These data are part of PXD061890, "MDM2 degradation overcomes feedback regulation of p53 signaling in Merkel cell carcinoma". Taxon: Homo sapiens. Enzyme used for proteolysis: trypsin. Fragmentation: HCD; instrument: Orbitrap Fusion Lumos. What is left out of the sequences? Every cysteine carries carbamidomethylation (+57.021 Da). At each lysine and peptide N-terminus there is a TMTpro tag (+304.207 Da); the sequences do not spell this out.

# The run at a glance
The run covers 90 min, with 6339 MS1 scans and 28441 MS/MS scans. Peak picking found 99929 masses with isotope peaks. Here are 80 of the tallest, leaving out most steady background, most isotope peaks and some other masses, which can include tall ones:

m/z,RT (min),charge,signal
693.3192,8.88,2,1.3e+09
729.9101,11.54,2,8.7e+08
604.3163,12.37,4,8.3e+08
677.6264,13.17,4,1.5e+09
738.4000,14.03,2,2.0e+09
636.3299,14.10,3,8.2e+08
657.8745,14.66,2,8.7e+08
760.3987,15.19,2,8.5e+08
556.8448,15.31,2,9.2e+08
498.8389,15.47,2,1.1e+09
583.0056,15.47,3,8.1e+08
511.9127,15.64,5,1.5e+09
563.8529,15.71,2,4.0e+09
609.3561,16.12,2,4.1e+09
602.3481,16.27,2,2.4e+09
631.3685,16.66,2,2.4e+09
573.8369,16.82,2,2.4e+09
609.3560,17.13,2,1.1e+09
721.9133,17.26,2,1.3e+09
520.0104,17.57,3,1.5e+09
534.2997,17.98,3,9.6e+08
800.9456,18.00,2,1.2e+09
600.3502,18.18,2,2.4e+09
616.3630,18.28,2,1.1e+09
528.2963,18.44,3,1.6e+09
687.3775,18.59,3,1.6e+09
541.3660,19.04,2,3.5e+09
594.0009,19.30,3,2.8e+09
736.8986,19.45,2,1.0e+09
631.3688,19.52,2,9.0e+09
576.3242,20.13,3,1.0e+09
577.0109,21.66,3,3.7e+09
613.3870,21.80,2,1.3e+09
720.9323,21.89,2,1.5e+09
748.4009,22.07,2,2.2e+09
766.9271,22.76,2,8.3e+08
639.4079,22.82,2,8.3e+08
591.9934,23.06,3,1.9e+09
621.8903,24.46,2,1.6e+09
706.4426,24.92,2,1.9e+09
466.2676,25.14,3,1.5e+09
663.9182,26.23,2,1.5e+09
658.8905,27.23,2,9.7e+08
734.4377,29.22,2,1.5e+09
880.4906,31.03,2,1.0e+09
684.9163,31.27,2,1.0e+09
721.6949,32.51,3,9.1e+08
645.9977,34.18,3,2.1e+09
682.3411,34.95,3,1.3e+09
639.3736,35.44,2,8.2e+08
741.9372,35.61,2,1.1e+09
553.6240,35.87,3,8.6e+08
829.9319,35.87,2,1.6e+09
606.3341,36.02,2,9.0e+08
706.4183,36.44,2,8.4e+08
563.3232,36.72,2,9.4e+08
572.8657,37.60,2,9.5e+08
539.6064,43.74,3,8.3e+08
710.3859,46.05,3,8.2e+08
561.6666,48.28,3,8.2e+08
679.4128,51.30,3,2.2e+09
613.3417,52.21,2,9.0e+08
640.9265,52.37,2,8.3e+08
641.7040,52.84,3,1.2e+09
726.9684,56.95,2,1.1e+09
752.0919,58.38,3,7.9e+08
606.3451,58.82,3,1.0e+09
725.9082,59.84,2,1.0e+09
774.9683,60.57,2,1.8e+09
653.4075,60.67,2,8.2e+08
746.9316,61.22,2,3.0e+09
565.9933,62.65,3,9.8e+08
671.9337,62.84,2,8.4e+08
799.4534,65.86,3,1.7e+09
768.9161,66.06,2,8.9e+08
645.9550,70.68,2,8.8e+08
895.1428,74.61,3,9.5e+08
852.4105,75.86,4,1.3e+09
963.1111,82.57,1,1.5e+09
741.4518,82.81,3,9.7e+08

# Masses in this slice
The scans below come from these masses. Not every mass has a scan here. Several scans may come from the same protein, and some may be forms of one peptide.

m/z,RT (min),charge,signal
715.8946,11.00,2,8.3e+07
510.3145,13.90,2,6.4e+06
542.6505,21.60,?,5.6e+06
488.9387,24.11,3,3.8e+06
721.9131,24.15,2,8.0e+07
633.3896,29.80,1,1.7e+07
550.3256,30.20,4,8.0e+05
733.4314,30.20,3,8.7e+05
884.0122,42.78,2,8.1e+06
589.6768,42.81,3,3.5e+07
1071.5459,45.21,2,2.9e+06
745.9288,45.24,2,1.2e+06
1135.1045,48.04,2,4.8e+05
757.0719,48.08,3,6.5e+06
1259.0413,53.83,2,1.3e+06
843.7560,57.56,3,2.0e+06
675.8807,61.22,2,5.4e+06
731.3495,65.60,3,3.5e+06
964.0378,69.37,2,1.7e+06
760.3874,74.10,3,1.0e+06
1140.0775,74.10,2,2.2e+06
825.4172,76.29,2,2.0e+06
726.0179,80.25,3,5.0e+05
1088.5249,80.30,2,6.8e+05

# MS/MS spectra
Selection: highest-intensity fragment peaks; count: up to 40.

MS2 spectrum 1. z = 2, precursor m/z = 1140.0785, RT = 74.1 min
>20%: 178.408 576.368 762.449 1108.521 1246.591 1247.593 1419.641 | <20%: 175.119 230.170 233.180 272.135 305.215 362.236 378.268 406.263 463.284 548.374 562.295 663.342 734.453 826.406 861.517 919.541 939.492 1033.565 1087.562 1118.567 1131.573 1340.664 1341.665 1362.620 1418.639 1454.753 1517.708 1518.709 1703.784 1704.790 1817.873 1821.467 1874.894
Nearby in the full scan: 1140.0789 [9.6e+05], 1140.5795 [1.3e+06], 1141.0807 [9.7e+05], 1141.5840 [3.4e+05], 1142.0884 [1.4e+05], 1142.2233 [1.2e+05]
Peaks accounted for: 175.12 -> y1; 562.30 -> y5; 663.34 -> y6; 826.41 -> y7; 939.49 -> y8; 1246.59 -> y10; 1418.64 -> y12; 1517.71 -> y13; 1703.78 -> y14; 406.26 -> b1; 463.28 -> b2; 576.37 -> b3; 762.45 -> b4; 861.52 -> b5; 1033.57 -> b7; 1340.66 -> b9; 272.14 -> y2-NH3; 378.27 -> a1; 548.37 -> a3; 734.45 -> a4; 1131.57 -> prec-NH3(2+); 305.22 -> intact tag; 1247.59 -> y10 iso1; 1341.67 -> b9 iso1
Potential peptides:
- TGLWVGDCFIYTSSVNR: 0.99
Source protein: Coatomer subunit beta' (COPB2, P35606)

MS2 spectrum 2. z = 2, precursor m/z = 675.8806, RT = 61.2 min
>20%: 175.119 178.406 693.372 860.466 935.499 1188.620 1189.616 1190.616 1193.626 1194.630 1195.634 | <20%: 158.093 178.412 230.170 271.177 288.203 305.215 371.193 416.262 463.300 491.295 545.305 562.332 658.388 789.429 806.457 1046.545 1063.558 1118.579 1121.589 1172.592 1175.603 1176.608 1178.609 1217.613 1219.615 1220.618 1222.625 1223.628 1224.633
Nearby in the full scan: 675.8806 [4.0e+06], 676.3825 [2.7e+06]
Peaks accounted for: 175.12 -> y1; 288.20 -> y2; 416.26 -> y3; 545.31 -> y4; 658.39 -> y5; 789.43 -> y6; 860.47 -> y7; 491.30 -> b1; 562.33 -> b2; 693.37 -> b3; 806.46 -> b4; 935.50 -> b5; 1063.56 -> b6; 158.09 -> y1-NH3; 271.18 -> y2-NH3; 463.30 -> a1; 371.19 -> internal LEQ; 305.22 -> intact tag
Potential peptides:
- WAMLEQIR: 0.99
Source protein: Dual E2 ubiquitin-conjugating enzyme/E3 ubiquitin-protein ligase BIRC6 (BIRC6, Q9NR09)

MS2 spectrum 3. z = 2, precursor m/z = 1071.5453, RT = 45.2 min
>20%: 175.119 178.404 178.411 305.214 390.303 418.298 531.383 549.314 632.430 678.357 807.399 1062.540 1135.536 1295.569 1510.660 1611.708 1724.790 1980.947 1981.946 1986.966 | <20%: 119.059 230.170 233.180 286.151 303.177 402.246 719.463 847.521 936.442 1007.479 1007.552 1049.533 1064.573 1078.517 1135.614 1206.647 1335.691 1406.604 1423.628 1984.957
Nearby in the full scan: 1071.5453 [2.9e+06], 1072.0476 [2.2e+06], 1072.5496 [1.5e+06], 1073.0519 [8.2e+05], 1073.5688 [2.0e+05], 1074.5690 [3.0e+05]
Peaks accounted for: 175.12 -> y1; 303.18 -> y2; 402.25 -> y3; 549.31 -> y4; 678.36 -> y5; 807.40 -> y6; 936.44 -> y7; 1007.48 -> y8; 1078.52 -> y9; 1135.54 -> y10; 1295.57 -> y11; 1423.63 -> y12; 1510.66 -> y13; 1611.71 -> y14; 1724.79 -> y15; 418.30 -> b1; 531.38 -> b2; 632.43 -> b3; 719.46 -> b4; 847.52 -> b5; 1007.55 -> b6; 1064.57 -> b7; 1135.61 -> b8; 1206.65 -> b9; 1335.69 -> b10; 286.15 -> y2-NH3; 1406.60 -> y12-NH3; 390.30 -> a1; 1062.54 -> prec-H2O(2+); 305.21 -> intact tag
Potential peptides:
- LLTSQCGAAEEEFVQR: 0.99
Source protein: Small ribosomal subunit protein uS9m (MRPS9, P82933)

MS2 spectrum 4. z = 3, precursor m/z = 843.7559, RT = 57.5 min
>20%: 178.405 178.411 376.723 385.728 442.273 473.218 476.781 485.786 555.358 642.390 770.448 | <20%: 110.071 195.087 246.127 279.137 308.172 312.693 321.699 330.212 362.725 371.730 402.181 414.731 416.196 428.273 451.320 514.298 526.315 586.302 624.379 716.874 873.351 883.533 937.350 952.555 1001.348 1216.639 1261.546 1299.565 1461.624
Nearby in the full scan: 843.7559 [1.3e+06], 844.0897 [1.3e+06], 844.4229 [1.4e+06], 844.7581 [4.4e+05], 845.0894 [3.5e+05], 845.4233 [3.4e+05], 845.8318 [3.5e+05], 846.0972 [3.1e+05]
Peaks accounted for: 279.14 -> y2; 416.20 -> y3; 473.22 -> y4; 586.30 -> y5; 442.27 -> b1; 555.36 -> b2; 642.39 -> b3; 321.70 -> b3(2+); 770.45 -> b4; 385.73 -> b4(2+); 883.53 -> b5; 485.79 -> b6(2+); 624.38 -> b3-H2O; 312.69 -> b3-H2O(2+); 376.72 -> b4-H2O(2+); 952.56 -> b6-H2O; 476.78 -> b6-H2O(2+); 526.32 -> b7-H2O(2+); 195.09 -> internal GH; 308.17 -> internal LGH; 110.07 -> imm H
Potential peptides:
- HISQISVAEDDDESLLGHLM(+15.99): 0.95
Source protein: Adenosine 5'-monophosphoramidase HINT1 (HINT1, P49773)

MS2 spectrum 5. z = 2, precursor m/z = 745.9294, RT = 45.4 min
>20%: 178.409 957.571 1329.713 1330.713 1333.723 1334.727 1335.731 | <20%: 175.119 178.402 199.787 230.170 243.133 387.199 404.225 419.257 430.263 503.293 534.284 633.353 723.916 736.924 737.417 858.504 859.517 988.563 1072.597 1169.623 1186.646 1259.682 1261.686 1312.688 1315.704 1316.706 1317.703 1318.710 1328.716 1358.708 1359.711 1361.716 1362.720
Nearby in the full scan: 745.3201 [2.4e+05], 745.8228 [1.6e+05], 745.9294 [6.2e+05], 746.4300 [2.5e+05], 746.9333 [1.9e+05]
Peaks accounted for: 175.12 -> y1; 404.23 -> y4; 503.29 -> y5; 858.50 -> y8; 957.57 -> y9; 1072.60 -> y10; 419.26 -> b1; 534.28 -> b2; 633.35 -> b3; 859.52 -> b5; 988.56 -> b6; 387.20 -> y4-NH3; 736.92 -> prec-H2O(2+); 737.42 -> prec-NH3(2+)
Potential peptides:
- NDVILEVTAGR: 0.99
Source protein: Peptide chain release factor 1, mitochondrial (MTRF1, O75570)

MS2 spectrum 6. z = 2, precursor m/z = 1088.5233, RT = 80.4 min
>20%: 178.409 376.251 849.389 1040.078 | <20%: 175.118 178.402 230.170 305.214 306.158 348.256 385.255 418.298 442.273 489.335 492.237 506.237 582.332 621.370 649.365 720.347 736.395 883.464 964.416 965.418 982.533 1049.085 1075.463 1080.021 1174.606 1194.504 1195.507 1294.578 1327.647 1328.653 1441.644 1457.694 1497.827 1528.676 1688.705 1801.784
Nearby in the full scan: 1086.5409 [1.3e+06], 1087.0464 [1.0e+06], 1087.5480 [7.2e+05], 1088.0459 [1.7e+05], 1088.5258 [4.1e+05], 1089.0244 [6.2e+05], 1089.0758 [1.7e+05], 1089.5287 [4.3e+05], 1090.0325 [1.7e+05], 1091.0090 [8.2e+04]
Peaks accounted for: 175.12 -> y1; 306.16 -> y2; 492.24 -> y3; 720.35 -> y5; 849.39 -> y6; 964.42 -> y7; 1194.50 -> y9; 376.25 -> b1; 489.34 -> b2; 649.37 -> b3; 736.40 -> b4; 883.46 -> b5; 982.53 -> b6; 1327.65 -> b9; 348.26 -> a1; 621.37 -> a3; 305.21 -> intact tag; 965.42 -> y7 iso1; 1195.51 -> y9 iso1; 1328.65 -> b9 iso1
Potential peptides:
- ALCSFVTEDEVEWMR: 0.99
Source protein: Small ribosomal subunit protein uS9m (MRPS9, P82933)

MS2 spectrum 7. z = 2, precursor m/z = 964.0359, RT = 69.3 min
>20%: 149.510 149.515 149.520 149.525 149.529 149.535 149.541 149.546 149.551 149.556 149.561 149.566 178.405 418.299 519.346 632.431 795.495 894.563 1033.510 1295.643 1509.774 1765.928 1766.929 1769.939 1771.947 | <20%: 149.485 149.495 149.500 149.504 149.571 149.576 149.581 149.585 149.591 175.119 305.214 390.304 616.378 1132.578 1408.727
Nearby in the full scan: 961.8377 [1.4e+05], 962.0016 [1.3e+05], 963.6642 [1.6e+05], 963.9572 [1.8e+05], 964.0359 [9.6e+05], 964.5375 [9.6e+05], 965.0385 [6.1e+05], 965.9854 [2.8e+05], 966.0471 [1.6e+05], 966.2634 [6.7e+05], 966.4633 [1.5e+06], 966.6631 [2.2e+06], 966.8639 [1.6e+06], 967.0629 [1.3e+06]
Peaks accounted for: 175.12 -> y1; 616.38 -> y5; 1033.51 -> y8; 1132.58 -> y9; 1295.64 -> y10; 1408.73 -> y11; 1509.77 -> y12; 418.30 -> b1; 519.35 -> b2; 632.43 -> b3; 795.50 -> b4; 894.56 -> b5; 390.30 -> a1; 305.21 -> intact tag
Potential peptides:
- LTIYVCQESLQLR: 0.99
Source protein: Alpha-globin transcription factor CP2 (TFCP2, Q12800)

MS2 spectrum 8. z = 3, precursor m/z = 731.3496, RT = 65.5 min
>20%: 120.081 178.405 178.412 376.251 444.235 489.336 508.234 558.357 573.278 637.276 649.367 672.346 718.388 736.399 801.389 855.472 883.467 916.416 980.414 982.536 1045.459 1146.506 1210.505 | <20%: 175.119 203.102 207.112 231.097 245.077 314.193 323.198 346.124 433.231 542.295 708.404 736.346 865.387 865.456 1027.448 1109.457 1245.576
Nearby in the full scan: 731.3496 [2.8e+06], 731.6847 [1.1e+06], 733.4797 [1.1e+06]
Against scan 6, this peptide measures about 15.99 Da heavier. Shared peaks include scan 6's b1, b2, b3, b4, b5, b6 and y1. Shifted by that mass: scan 6's y3 to 508.23, y5 to 736.35, y6 to 865.39, y7 to 980.41, y9 to 1210.51.
Peaks accounted for: 175.12 -> y1; 508.23 -> y3; 637.28 -> y4; 736.35 -> y5; 865.39 -> y6; 980.41 -> y7; 1109.46 -> y8; 1210.51 -> y9; 376.25 -> b1; 489.34 -> b2; 649.37 -> b3; 736.40 -> b4; 883.47 -> b5; 982.54 -> b6; 444.24 -> y3-CH4SO; 573.28 -> y4-CH4SO; 672.35 -> y5-CH4SO; 801.39 -> y6-CH4SO; 916.42 -> y7-CH4SO; 1045.46 -> y8-CH4SO; 1146.51 -> y9-CH4SO; 1245.58 -> y10-CH4SO; 718.39 -> b4-H2O; 865.46 -> b5-H2O; 708.40 -> a4; 855.47 -> a5; 203.10 -> internal TE-CO; 231.10 -> internal TE; 245.08 -> internal ED; 346.12 -> internal TED; 120.08 -> imm F
Potential peptides:
- ALCSFVTEDEVEWM(+15.99)R: 0.99
Source protein: Small ribosomal subunit protein uS9m (MRPS9, P82933)

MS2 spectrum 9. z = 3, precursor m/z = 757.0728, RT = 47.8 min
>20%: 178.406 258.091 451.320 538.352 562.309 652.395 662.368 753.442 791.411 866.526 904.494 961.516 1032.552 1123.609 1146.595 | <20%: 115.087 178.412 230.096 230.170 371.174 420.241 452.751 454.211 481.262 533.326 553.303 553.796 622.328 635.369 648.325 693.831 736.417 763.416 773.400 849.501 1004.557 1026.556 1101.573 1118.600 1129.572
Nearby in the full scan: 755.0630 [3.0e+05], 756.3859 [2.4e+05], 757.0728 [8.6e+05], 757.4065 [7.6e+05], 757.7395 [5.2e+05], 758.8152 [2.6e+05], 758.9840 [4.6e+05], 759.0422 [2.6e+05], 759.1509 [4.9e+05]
Peaks accounted for: 451.32 -> y1; 538.35 -> y2; 652.40 -> y3; 753.44 -> y4; 866.53 -> y5; 1026.56 -> y6; 1123.61 -> y7; 562.31 -> y7(2+); 420.24 -> b1; 533.33 -> b2; 662.37 -> b3; 791.41 -> b4; 904.49 -> b5; 961.52 -> b6; 1032.55 -> b7; 1146.60 -> b8; 635.37 -> y3-NH3; 736.42 -> y4-NH3; 849.50 -> y5-NH3; 553.30 -> y7-H2O(2+); 553.80 -> y7-NH3(2+); 773.40 -> b4-H2O; 1129.57 -> b8-NH3; 763.42 -> a4; 1004.56 -> a7; 1118.60 -> a8; 230.10 -> internal PC-CO; 258.09 -> internal PC; 371.17 -> internal PCL
Potential peptides:
- DLEELGANPCLTNSK: 0.99
Source protein: Dual E2 ubiquitin-conjugating enzyme/E3 ubiquitin-protein ligase BIRC6 (BIRC6, Q9NR09)

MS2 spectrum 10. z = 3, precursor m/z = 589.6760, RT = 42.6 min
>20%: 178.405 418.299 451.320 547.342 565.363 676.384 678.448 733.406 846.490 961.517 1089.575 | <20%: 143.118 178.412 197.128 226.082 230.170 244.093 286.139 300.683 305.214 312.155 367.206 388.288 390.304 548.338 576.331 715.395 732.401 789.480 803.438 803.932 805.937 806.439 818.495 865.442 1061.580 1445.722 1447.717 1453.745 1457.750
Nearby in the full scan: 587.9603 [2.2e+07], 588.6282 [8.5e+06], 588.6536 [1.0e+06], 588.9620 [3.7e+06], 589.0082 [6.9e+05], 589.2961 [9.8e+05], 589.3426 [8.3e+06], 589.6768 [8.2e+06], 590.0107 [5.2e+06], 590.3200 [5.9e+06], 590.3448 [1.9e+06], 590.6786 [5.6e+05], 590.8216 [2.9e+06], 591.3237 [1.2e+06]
Peaks accounted for: 451.32 -> y1; 565.36 -> y2; 678.45 -> y3; 418.30 -> b1; 547.34 -> b2; 676.38 -> b3; 733.41 -> b4; 846.49 -> b5; 961.52 -> b6; 1089.58 -> b7; 548.34 -> y2-NH3; 789.48 -> y4-NH3; 715.40 -> b4-H2O; 390.30 -> a1; 818.50 -> a5; 1061.58 -> a7; 244.09 -> internal DQ; 286.14 -> internal GLD; 305.21 -> intact tag
Potential peptides:
- IEEGLDQINK: 0.99
Source protein: Synaptosomal-associated protein 23 (SNAP23, O00161)

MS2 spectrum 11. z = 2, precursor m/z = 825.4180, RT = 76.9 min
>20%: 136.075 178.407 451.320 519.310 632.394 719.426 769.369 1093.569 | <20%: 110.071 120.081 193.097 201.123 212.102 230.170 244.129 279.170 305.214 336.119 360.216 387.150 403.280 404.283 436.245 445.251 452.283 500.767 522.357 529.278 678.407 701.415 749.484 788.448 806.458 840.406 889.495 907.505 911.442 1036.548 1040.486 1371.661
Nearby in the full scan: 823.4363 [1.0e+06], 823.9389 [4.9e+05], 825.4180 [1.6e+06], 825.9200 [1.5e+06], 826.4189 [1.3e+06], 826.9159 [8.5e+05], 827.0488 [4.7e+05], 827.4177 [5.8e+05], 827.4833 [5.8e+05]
Peaks accounted for: 279.17 -> y2; 404.28 -> b1; 519.31 -> b2; 632.39 -> b3; 719.43 -> b4; 806.46 -> b5; 907.51 -> b6; 1036.55 -> b7; 1093.57 -> b8; 1371.66 -> b10; 701.42 -> b4-H2O; 788.45 -> b5-H2O; 889.50 -> b6-H2O; 201.12 -> internal IS; 336.12 -> internal GYD; 120.08 -> imm F; 136.08 -> imm Y; 305.21 -> intact tag
Potential peptides:
- VDISSTEGYDLF: 0.99
Source protein: Dual E2 ubiquitin-conjugating enzyme/E3 ubiquitin-protein ligase BIRC6 (BIRC6, Q9NR09)

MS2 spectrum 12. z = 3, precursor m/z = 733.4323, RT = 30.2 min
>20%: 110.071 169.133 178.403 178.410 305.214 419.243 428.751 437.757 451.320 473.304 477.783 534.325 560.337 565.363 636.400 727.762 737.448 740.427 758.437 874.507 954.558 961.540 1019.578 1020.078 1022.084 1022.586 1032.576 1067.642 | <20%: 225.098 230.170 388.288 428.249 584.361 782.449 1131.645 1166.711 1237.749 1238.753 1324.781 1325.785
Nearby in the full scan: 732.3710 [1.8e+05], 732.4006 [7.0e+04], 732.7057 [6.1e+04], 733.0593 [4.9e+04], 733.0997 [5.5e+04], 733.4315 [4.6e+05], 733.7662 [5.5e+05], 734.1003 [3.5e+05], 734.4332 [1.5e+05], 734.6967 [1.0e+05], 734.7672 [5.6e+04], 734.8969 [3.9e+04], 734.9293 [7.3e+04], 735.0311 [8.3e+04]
Peaks accounted for: 451.32 -> y1; 565.36 -> y2; 636.40 -> y3; 737.45 -> y4; 874.51 -> y5; 437.76 -> y5(2+); 961.54 -> y6; 1032.58 -> y7; 1131.65 -> y8; 473.30 -> b2; 560.34 -> b3; 758.44 -> b5; 954.56 -> b7; 1067.64 -> b8; 1166.71 -> b9; 1237.75 -> b10; 1324.78 -> b11; 428.75 -> y5-H2O(2+); 1325.79 -> y10-H2O; 740.43 -> b5-H2O; 727.76 -> prec-NH3(3+); 225.10 -> internal SH; 110.07 -> imm H; 305.21 -> intact tag; 1238.75 -> b10 iso1
Potential peptides:
- PASPTPVIVASHTANK: 0.99
Source protein: Coatomer subunit beta' (COPB2, P35606)

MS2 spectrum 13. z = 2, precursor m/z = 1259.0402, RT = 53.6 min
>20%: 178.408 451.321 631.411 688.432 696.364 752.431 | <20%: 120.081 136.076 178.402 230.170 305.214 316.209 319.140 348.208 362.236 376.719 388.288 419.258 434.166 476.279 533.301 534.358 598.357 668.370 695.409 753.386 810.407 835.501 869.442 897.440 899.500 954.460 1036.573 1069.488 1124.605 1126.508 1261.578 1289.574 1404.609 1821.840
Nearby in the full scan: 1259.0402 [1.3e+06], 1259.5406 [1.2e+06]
Peaks accounted for: -
Potential peptides: no confident match

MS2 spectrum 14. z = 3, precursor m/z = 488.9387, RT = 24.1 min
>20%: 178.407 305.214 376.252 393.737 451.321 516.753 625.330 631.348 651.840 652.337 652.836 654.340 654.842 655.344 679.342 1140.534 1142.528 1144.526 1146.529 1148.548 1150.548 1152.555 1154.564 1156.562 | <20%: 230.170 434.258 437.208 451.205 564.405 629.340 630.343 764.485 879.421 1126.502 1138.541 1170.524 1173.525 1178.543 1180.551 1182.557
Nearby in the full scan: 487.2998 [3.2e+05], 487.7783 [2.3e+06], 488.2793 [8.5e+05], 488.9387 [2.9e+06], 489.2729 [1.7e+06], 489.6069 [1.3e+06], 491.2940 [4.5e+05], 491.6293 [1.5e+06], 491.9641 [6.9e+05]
Peaks accounted for: 451.32 -> y1; 564.41 -> y2; 393.74 -> y4(2+); 376.25 -> b1; 679.34 -> b4; 305.21 -> intact tag
Potential peptides:
- AMGDAEIK + a sodium ion in place of a proton (+21.982 Da) (site open): 0.40
Source protein: Coatomer subunit beta' (COPB2, P35606), if the peptide is right

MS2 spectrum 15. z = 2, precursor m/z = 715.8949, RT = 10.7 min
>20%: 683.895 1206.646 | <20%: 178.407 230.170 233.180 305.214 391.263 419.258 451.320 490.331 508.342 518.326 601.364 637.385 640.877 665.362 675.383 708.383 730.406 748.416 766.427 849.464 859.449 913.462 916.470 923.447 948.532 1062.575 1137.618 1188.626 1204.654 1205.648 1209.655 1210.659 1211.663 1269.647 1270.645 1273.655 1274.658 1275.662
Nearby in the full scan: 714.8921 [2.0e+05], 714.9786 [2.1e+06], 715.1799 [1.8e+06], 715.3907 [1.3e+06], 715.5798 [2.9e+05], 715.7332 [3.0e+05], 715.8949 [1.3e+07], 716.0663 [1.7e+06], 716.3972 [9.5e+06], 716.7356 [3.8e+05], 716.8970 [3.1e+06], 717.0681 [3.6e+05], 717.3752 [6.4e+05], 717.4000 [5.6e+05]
Peaks accounted for: 451.32 -> y1; 508.34 -> y2; 637.39 -> y3; 766.43 -> y4; 913.46 -> y5; 419.26 -> b1; 518.33 -> b2; 665.36 -> b3; 923.45 -> b5; 748.42 -> y4-H2O; 849.46 -> y5-CH4SO; 948.53 -> y6-CH4SO; 601.36 -> b3-CH4SO; 730.41 -> b4-CH4SO; 859.45 -> b5-CH4SO; 916.47 -> b6-CH4SO; 391.26 -> a1; 490.33 -> a2; 683.90 -> prec-CH4SO(2+); 305.21 -> intact tag
Potential peptides:
- NVM(+15.99)EEGK: 0.99
Source protein: Coatomer subunit beta' (COPB2, P35606)

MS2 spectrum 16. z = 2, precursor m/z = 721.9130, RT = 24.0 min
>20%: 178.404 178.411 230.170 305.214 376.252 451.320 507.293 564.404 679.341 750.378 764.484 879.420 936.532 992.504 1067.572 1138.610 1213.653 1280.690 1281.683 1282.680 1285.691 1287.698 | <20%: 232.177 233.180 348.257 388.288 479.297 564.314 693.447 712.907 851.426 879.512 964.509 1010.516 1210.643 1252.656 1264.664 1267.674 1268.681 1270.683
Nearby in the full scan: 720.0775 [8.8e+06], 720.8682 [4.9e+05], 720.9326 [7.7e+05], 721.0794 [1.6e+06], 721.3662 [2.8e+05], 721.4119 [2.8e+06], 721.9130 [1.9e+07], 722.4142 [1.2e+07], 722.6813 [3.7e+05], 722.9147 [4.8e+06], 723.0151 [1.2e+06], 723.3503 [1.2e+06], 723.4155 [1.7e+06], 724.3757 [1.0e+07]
Peaks accounted for: 451.32 -> y1; 564.40 -> y2; 693.45 -> y3; 764.48 -> y4; 879.51 -> y5; 936.53 -> y6; 1067.57 -> y7; 376.25 -> b1; 507.29 -> b2; 564.31 -> b3; 679.34 -> b4; 750.38 -> b5; 879.42 -> b6; 992.50 -> b7; 348.26 -> a1; 479.30 -> a2; 851.43 -> a6; 964.51 -> a7; 712.91 -> prec-H2O(2+); 305.21 -> intact tag
Potential peptides:
- AMGDAEIK: 0.99
Source protein: Coatomer subunit beta' (COPB2, P35606)

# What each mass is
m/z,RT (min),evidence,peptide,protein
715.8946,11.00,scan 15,NVM(+15.99)EEGK,COPB2
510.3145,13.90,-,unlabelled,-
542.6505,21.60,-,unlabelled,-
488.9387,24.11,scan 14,AMGDAEIK with a sodium ion in place of a proton (+21.982 Da); the site is not settled (only a guess),"COPB2, if the peptide is right"
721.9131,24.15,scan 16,AMGDAEIK,COPB2
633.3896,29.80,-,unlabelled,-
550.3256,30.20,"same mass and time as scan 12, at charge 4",PASPTPVIVASHTANK,COPB2
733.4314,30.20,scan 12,PASPTPVIVASHTANK,COPB2
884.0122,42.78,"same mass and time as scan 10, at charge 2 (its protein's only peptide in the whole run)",IEEGLDQINK,SNAP23 (rests on one peptide)
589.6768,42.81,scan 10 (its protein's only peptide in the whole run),IEEGLDQINK,SNAP23 (rests on one peptide)
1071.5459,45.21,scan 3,LLTSQCGAAEEEFVQR,MRPS9
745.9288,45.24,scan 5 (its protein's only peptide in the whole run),NDVILEVTAGR,MTRF1 (rests on one peptide)
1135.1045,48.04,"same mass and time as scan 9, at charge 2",DLEELGANPCLTNSK,BIRC6
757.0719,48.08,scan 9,DLEELGANPCLTNSK,BIRC6
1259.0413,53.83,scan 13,unlabelled,-
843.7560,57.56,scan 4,HISQISVAEDDDESLLGHLM(+15.99),HINT1
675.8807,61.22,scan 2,WAMLEQIR,BIRC6
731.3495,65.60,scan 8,ALCSFVTEDEVEWM(+15.99)R,MRPS9
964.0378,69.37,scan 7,LTIYVCQESLQLR,TFCP2
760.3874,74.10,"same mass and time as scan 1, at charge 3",TGLWVGDCFIYTSSVNR,COPB2
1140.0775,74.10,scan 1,TGLWVGDCFIYTSSVNR,COPB2
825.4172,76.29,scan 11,VDISSTEGYDLF,BIRC6
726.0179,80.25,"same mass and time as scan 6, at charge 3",ALCSFVTEDEVEWMR,MRPS9
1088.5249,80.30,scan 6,ALCSFVTEDEVEWMR,MRPS9

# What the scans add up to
- Scans 1, 12, 15 and 16: 4 peptides of Coatomer subunit beta' (COPB2, P35606). These scans cover residues 329-336, 526-542, 834-840 and 857-872 of its 906 residues. Scan 14 may belong here too.
- Scans 2, 9 and 11: 3 peptides of Dual E2 ubiquitin-conjugating enzyme/E3 ubiquitin-protein ligase BIRC6 (BIRC6, Q9NR09). These scans cover residues 181-192, 534-548 and 4738-4745 of its 4857 residues.
- Scans 3, 6 and 8: 2 peptides of Small ribosomal subunit protein uS9m (MRPS9, P82933). These scans cover residues 228-243 and 351-365 of its 396 residues.